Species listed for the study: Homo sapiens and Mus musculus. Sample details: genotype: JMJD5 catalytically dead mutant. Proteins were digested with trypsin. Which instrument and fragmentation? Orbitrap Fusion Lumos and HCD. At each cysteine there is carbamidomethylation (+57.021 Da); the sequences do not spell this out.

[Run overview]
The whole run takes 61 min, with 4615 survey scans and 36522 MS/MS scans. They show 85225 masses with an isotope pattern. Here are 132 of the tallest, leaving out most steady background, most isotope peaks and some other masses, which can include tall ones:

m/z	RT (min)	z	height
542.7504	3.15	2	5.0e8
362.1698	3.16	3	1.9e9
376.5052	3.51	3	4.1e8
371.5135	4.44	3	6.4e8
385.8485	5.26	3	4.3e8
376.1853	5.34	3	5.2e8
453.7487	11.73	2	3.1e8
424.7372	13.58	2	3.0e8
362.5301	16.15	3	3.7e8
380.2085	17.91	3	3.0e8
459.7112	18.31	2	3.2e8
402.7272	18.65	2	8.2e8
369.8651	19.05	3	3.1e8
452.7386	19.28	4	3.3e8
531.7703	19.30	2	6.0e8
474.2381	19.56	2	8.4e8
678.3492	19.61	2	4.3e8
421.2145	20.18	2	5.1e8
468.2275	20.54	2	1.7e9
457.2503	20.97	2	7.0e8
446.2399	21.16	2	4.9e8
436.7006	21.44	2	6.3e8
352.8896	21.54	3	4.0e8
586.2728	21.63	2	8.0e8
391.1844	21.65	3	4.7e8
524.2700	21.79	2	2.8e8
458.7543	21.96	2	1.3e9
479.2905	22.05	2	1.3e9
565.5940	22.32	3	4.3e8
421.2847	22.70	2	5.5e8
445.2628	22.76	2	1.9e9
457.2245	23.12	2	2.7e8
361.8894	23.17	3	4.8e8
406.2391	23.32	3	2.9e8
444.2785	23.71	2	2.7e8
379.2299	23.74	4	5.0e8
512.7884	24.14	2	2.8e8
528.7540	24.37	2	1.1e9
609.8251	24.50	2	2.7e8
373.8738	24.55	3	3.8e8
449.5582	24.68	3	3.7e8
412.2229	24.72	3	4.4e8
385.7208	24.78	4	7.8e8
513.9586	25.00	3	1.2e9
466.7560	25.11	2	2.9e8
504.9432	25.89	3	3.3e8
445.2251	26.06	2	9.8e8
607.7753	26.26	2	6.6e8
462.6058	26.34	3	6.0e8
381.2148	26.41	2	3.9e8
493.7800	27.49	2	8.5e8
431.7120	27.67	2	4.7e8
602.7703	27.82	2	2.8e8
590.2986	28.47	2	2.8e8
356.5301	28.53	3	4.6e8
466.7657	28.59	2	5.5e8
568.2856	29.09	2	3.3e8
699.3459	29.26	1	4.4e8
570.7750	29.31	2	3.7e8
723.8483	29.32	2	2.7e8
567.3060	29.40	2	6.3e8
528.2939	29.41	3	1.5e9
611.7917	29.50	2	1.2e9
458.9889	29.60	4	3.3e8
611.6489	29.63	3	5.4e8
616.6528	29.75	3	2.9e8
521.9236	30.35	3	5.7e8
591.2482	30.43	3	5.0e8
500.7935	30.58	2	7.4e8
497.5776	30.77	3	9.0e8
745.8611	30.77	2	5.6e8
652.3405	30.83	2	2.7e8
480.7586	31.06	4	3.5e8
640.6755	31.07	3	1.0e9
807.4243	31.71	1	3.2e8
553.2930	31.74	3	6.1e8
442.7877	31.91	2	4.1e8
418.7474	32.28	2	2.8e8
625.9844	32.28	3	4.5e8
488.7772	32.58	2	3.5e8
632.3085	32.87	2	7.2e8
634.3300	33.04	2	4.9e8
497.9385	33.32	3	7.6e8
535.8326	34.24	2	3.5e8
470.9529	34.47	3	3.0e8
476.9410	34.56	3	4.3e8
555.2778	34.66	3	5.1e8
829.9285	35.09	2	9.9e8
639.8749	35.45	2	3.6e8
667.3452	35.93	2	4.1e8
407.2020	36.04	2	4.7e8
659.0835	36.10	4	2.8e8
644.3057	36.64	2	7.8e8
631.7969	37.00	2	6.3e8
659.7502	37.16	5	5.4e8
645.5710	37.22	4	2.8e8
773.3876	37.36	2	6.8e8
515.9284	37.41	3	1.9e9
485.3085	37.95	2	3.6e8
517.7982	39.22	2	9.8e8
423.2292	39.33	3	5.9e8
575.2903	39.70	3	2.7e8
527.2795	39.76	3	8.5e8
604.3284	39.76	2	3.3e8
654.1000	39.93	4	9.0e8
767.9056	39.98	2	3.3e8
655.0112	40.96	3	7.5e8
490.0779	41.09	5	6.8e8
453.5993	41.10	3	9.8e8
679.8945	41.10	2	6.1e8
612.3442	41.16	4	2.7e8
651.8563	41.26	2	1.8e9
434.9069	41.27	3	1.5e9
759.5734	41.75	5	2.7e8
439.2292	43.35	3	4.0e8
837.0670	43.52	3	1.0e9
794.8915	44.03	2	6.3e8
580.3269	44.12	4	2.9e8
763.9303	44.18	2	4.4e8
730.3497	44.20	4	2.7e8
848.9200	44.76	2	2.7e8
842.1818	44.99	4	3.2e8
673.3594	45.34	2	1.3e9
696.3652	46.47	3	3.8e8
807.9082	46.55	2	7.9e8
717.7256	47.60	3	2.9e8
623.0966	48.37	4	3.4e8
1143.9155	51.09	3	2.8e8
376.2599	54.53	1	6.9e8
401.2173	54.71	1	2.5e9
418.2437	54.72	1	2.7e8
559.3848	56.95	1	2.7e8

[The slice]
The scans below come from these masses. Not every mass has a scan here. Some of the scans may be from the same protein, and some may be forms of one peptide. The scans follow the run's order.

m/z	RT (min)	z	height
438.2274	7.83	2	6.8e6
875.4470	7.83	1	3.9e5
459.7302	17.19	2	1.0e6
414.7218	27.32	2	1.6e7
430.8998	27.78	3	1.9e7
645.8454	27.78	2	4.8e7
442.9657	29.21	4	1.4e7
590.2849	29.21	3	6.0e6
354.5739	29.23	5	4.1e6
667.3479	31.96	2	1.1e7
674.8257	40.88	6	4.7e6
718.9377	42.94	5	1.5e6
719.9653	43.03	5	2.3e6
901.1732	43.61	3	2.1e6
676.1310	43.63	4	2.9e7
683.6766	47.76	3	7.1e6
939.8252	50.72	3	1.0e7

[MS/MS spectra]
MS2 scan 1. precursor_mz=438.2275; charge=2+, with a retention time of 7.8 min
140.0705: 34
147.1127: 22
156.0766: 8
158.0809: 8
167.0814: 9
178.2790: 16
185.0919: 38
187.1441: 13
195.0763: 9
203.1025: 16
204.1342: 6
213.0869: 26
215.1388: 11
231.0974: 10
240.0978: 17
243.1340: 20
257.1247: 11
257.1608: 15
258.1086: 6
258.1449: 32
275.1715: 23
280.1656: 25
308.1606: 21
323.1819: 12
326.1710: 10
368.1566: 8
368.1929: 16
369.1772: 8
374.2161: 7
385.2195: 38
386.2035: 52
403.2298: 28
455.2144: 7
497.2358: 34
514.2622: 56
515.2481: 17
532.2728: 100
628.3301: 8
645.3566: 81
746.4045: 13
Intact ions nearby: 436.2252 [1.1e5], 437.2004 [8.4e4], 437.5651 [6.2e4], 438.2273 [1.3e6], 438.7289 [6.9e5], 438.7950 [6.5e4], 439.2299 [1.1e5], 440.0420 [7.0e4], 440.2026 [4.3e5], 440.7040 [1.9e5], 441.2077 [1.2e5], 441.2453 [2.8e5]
Peak assignments:
- 532.27: y4
- 645.36: y5
- 514.26: y4-18
- 386.20: y3-17
- 385.22: y3-18
- 258.14: y2-17
- 403.23: y3
- 213.09: b2-18
- 275.17: y2
- 147.11: y1
- 243.13: internal-LE
- 515.25: y4-17
- 240.10: internal-EQ-18
- 203.10: a2
- 257.16: y2-18
- 187.14: internal-TL-28
- 746.40: y6
- 323.18: y5^2
- 215.14: internal-TL
- 257.12: internal-QQ
- 231.10: b2
- 326.17: b3-18
- 628.33: y5-17
- 455.21: b4-18
- 258.11: internal-EQ
Peptide call: ETLEQQK (0.99)

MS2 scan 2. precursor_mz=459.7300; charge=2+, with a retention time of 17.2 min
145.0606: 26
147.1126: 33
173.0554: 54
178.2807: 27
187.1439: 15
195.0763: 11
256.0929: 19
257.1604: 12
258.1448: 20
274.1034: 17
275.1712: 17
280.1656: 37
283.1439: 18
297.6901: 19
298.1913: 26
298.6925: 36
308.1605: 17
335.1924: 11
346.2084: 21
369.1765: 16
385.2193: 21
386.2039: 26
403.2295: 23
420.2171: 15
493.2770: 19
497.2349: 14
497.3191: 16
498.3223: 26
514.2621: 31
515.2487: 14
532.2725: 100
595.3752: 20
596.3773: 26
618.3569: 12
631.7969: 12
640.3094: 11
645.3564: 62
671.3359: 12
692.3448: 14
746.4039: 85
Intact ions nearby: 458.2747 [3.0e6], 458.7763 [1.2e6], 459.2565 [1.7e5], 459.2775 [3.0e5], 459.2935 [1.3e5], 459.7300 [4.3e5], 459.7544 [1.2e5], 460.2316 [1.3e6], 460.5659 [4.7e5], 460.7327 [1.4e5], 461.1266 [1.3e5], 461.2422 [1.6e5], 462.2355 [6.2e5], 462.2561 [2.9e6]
Compared with scan 1, the neutral mass is about 43.00 Da heavier. Shared peaks include scan 1's y1, y2, y3, y4, y5 and y6. Moved by the same mass: scan 1's b2 to 274.10.
Peak assignments:
- 532.27: y4
- 746.40: y6
- 645.36: y5
- 173.06: b1
- 147.11: y1
- 514.26: y4-18
- 386.20: y3-17
- 145.06: a1
- 403.23: y3
- 385.22: y3-18
- 258.14: y2-17
- 256.09: b2-18
- 275.17: y2
- 274.10: b2
- 369.18: b3-18
- 515.25: y4-17
- 257.16: y2-18
Peptide call: (carb)-ETLEQQK (0.90)

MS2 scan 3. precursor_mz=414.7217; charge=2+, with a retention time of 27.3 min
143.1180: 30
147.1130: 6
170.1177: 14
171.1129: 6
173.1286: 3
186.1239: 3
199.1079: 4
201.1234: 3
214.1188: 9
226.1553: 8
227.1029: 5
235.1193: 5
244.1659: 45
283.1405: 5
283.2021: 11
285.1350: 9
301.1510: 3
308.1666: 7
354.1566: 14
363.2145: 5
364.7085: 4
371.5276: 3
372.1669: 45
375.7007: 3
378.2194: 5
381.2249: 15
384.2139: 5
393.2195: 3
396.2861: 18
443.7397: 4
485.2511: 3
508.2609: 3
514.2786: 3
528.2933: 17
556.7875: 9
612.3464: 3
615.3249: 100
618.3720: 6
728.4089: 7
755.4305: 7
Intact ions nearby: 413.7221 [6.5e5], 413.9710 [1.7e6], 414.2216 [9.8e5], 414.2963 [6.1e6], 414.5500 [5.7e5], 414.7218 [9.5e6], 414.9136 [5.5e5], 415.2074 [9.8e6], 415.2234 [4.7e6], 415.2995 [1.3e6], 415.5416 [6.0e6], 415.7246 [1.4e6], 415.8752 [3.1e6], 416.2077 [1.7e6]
Peak assignments:
- 615.32: y5
- 244.17: y2
- 372.17: internal-SFH
- 528.29: y4
- 381.22: y3
- 354.16: internal-SFH-18
- 285.14: internal-FH
- 214.12: b2
- 226.16: y2-18
- 728.41: y6
- 308.17: y5^2
- 147.11: y1
- 283.14: b3-18
- 235.12: internal-HP
- 363.21: y3-18
- 364.71: y6^2
- 186.12: a2
- 485.25: internal-LSFH
- 201.12: internal-LS
- 301.15: b3
- 173.13: internal-LS-28
Peptide call: (carb)-GLSFHPK (0.85) or anything else (0.15)

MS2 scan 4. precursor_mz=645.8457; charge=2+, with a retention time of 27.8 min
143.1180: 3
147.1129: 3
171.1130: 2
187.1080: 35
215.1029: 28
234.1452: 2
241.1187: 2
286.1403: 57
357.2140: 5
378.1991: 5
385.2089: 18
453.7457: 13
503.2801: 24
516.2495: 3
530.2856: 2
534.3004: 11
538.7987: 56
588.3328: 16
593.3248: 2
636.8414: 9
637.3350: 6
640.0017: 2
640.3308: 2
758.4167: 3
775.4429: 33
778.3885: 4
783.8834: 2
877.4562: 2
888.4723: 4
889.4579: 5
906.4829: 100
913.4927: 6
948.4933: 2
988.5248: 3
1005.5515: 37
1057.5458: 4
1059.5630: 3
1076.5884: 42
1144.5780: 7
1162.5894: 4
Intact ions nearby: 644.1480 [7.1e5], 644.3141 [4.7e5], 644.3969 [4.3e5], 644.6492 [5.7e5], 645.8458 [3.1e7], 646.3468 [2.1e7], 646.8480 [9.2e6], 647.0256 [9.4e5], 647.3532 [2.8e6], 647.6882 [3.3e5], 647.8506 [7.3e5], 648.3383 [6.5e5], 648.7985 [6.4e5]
Peak assignments:
- 906.48: y8
- 286.14: b3
- 538.80: y10^2
- 1076.59: y10
- 1005.55: y9
- 187.11: a2
- 775.44: y7
- 215.10: b2
- 503.28: y9^2
- 385.21: b4
- 588.33: y11^2
- 453.75: y8^2
- 534.30: y5
- 636.84: parent-18^2
- 1144.58: b11
- 637.34: parent-17^2
- 913.49: b8
- 378.20: y4
- 889.46: y8-17
- 357.21: a4
- 1057.55: b10
- 888.47: y8-18
- 516.25: b5
- 758.42: y7-17
- 147.11: y1
- 143.12: internal-VA-28
- 1059.56: y10-17
- 988.52: y9-17
- 234.15: y2
- 171.11: internal-VA
- 530.29: y10-17^2
Peptide call: DVAVMQLRSGSK (0.99)

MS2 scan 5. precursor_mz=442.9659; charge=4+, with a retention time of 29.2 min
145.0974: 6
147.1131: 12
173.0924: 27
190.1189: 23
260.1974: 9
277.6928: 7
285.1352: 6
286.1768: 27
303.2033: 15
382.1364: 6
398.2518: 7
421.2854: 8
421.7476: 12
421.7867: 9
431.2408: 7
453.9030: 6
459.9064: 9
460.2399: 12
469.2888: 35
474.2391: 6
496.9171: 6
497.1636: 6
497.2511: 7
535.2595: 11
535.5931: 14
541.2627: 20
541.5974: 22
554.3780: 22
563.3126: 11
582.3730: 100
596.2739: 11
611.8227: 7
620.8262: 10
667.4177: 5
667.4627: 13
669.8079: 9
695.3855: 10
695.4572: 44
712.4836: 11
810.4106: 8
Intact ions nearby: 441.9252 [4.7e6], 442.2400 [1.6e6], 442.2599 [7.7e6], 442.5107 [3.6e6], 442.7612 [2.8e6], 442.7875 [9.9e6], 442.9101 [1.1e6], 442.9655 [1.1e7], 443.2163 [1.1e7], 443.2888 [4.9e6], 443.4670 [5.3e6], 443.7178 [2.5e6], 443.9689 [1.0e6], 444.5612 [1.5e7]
Peak assignments:
- 541.60: y14^3+i
- 541.26: y14^3
- 147.11: y1
- 460.24: y12^3+i
- 563.31: y10^2
- 620.83: y11^2
- 459.91: y12^3
- 669.81: b12^2
- 611.82: y11-18^2
- 431.24: y3
Peptide call: FDEHDGPVRGIDFHK (0.90)

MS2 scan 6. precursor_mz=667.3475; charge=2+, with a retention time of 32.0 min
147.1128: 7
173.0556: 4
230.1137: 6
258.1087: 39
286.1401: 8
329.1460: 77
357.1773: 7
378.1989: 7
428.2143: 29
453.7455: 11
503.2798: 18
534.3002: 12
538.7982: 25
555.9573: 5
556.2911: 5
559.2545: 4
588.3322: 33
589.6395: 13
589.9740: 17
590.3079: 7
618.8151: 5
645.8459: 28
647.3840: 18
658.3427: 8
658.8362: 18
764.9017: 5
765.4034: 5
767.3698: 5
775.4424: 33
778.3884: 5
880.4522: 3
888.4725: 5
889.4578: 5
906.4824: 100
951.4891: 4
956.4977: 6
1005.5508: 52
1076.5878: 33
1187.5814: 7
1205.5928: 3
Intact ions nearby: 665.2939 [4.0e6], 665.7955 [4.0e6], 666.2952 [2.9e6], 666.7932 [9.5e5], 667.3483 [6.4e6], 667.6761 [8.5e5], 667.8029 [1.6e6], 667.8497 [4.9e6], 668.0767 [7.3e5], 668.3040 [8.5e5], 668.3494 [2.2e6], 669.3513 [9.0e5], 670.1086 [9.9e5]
Against scan 4, the neutral mass is about 43.00 Da heavier. Shared peaks include that scan's y7, y8, y8^2, y9, y9^2, y10, y10^2 and y11^2. Moved by the same mass: scan 4's b2 to 258.11, b3 to 329.15, b4 to 428.21, b5 to 559.25, b8 to 956.50.
Peak assignments:
- 906.48: y8
- 329.15: b3
- 1005.55: y9
- 258.11: b2
- 588.33: y11^2
- 775.44: y7
- 1076.59: y10
- 428.21: b4
- 538.80: y10^2
- 647.38: y6
- 503.28: y9^2
- 658.84: parent-17^2
- 534.30: y5
- 453.75: y8^2
- 658.34: parent-18^2
- 378.20: y4
- 147.11: y1
- 1187.58: b11
- 230.11: a2
- 956.50: b8
- 889.46: y8-17
- 888.47: y8-18
- 559.25: b5
Peptide call: (carb)-DVAVMQLRSGSK (0.85) or anything else (0.15)

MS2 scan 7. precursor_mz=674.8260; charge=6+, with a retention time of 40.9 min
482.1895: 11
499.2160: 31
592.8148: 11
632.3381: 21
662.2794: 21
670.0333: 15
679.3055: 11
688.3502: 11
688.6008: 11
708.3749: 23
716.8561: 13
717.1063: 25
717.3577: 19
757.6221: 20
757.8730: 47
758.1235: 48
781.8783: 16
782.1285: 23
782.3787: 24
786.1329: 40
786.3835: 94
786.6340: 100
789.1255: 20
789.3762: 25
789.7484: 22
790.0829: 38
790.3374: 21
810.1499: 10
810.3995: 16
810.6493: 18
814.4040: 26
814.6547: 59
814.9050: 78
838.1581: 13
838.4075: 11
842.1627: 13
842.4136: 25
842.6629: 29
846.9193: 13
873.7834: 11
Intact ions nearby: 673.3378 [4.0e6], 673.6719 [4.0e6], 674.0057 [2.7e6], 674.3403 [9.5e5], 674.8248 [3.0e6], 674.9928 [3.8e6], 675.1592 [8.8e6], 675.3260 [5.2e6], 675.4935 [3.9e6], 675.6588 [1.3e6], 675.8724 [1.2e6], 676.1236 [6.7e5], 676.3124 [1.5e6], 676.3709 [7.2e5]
Peak assignments:
- 790.08: y20^3+i
- 499.22: b5
- 708.37: y18^3
- 789.75: y20^3
- 662.28: b6
- 790.34: b7
- 632.34: y16^3
- 670.03: y17^3
- 482.19: b5-17
Peptide call: NPTDAYQLNYDMHNPFDICAASYRPIYRGKPVEK (0.60) or anything else (0.40)

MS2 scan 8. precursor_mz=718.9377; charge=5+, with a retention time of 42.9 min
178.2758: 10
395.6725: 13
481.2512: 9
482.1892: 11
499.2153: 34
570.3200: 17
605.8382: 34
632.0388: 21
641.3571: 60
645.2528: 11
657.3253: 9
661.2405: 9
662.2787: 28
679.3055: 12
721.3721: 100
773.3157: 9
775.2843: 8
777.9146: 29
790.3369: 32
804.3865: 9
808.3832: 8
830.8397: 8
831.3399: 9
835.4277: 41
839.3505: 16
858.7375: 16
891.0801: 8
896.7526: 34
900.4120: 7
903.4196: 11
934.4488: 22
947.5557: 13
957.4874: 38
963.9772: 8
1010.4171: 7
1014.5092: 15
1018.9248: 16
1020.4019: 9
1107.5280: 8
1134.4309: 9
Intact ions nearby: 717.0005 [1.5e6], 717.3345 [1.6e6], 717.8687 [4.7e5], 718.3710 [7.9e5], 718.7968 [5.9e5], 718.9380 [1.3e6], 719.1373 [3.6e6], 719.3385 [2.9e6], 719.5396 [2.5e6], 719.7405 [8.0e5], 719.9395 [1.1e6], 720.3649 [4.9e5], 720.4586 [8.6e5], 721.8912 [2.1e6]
Peak assignments:
- 721.37: y12^2
- 641.36: y11^2
- 835.43: y14^2
- 957.49: y16^2
- 896.75: y22^3
- 499.22: b5
- 605.84: y10^2
- 790.34: b7
- 777.91: y13^2
- 662.28: b6
- 934.45: y23^3
- 570.32: y9^2
- 1018.92: b17^2
- 839.35: b14^2
- 858.74: y21^3
- 1014.51: y17^2
- 482.19: b5-17
- 645.25: b6-17
- 903.42: b8
- 804.39: y20^3
- 773.32: b7-17
- 481.25: y12^3
- 831.34: b14-17^2+i
- 830.84: b14-17^2
- 1010.42: b17-17^2
Peptide call: NPTDAYQLNYDMHNPFDICAASYRPIYRGK (0.90)

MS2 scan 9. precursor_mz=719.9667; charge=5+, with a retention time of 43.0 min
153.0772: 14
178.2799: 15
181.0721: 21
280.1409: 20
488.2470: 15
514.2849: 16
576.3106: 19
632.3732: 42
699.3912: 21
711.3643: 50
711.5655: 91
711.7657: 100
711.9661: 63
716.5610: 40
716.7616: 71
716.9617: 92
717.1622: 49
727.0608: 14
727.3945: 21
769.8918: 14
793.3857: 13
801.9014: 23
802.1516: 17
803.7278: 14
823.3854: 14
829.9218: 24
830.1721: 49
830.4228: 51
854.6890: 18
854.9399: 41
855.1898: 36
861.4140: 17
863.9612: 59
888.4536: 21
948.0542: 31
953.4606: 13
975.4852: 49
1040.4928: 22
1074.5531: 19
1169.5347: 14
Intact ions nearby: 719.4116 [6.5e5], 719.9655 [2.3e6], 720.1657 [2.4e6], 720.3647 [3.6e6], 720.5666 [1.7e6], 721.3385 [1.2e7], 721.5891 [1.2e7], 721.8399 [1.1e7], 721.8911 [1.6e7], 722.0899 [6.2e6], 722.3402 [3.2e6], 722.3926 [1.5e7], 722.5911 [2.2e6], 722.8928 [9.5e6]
Peak assignments:
- 716.96: parent-17^5+2i
- 716.76: parent-17^5+i
- 863.96: y16^2
- 717.16: parent-17^5+3i
- 975.49: y9
- 716.56: parent-17^5
- 699.39: y13^2
- 888.45: y8
- 181.07: b1
- 280.14: b2
- 576.31: y16^3
- 1074.55: y10
- 488.25: y9^2
- 803.73: b21^3
- 153.08: a1
- 793.39: b14^2
Peptide call: (carb)-HVLEGHDRGVNWAAFHPTMPLIVSGADDRQVK (0.40) or anything else (0.60)

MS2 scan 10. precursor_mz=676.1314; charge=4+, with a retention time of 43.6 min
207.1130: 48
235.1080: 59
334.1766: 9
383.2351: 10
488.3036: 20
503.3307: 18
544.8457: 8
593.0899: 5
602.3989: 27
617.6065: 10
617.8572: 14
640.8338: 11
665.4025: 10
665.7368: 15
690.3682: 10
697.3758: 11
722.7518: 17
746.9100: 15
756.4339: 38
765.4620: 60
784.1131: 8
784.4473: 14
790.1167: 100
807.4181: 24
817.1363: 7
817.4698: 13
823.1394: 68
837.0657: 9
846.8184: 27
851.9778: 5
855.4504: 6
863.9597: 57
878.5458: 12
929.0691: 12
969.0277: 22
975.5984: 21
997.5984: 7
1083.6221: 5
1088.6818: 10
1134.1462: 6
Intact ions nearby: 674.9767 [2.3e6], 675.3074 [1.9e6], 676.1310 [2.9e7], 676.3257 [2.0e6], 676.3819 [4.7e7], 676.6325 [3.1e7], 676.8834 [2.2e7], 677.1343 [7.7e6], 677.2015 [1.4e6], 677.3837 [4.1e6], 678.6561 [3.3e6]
Peak assignments:
- 790.12: y21^3
- 823.14: y22^3
- 765.46: y6
- 235.11: b2
- 863.96: b16^2
- 207.11: a2
- 756.43: y20^3
- 602.40: y5
- 846.82: y23^3
- 807.42: b15^2
- 969.03: b18^2
- 975.60: y8
- 488.30: y8^2
- 503.33: y4
- 722.75: y19^3
- 665.74: y17^3+i
- 617.86: y22^4+i
- 878.55: y7
- 929.07: y16^2
- 1088.68: y9
- 665.40: y17^3
- 383.24: y6^2
- 617.61: y22^4
- 334.18: b3
- 544.85: y9^2
- 997.60: y17^2
- 855.45: b16-17^2
- 1134.15: y20^2
- 1083.62: y19^2
Peptide call: YAVTTGDHGIIRTLDLPIYVTRVK (0.99)

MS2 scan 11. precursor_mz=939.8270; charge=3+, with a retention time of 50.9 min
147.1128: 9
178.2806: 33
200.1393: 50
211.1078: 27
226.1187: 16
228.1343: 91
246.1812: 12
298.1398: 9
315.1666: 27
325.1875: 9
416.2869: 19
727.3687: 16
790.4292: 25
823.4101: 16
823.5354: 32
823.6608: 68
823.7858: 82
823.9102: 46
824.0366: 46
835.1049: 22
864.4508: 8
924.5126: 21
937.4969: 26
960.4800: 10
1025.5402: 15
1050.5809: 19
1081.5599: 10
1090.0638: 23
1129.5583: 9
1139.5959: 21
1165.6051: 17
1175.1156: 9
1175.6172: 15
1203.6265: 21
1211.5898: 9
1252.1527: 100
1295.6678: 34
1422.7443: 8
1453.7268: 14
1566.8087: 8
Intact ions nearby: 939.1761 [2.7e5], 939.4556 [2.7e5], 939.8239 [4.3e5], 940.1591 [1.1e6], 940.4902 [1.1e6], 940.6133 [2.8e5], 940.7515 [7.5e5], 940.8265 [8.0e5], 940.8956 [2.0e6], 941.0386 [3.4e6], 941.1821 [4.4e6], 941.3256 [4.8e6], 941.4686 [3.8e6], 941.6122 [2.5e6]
Peak assignments:
- 1252.15: y25^2
- 228.13: b2
- 200.14: a2
- 1295.67: y26^2
- 315.17: b3
- 211.11: b2-17
- 937.50: y9
- 790.43: y8
- 1090.06: y21^2
- 835.10: y25^3
- 1139.60: y22^2
- 1203.63: y24^2
- 924.51: y18^2
- 1050.58: y10
- 416.29: y4
- 1165.61: y11
- 226.12: internal-PGA
- 1175.62: y23^2+i
- 1025.54: y20^2
- 246.18: y2
- 1081.56: y21-17^2
- 325.19: internal-PGAV
- 298.14: b3-17
- 1175.12: y23^2
- 147.11: y1
- 1422.74: y14
Peptide call: NLSPGAVESDVRGITGVDLFGTTDAVVK (0.99)

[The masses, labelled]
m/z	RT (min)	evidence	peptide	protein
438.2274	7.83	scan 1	ETLEQQK	COPA
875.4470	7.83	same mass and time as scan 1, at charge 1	ETLEQQK	COPA
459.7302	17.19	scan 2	(carb)-ETLEQQK	COPA
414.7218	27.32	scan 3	(carb)-GLSFHPK	COPA
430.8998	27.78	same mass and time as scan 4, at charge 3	DVAVMQLRSGSK	COPA
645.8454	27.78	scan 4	DVAVMQLRSGSK	COPA
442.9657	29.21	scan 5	FDEHDGPVRGIDFHK	COPA
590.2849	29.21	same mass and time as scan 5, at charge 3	FDEHDGPVRGIDFHK	COPA
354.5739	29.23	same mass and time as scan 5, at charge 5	FDEHDGPVRGIDFHK	COPA
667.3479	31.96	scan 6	(carb)-DVAVMQLRSGSK	COPA
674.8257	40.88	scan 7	NPTDAYQLNYDMHNPFDICAASYRPIYRGKPVEK (uncertain)	COPA, if the peptide is right
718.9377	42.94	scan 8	NPTDAYQLNYDMHNPFDICAASYRPIYRGK	COPA
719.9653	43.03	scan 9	(carb)-HVLEGHDRGVNWAAFHPTMPLIVSGADDRQVK (only a guess)	COPA, if the peptide is right
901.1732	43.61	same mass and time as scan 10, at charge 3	YAVTTGDHGIIRTLDLPIYVTRVK	COPA
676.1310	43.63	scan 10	YAVTTGDHGIIRTLDLPIYVTRVK	COPA
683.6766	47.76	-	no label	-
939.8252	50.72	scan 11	NLSPGAVESDVRGITGVDLFGTTDAVVK	COPA

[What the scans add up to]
- Scans 1, 2, 3, 4, 5, 6, 8, 10 and 11: 7 peptides of Coatomer subunit alpha (COPA, P53621). These scans cover residues 14-20, 47-61, 171-198, 351-362, 551-574, 1076-1082 and 1151-1180 of its 1224 residues. Scans 7 and 9 may belong here too.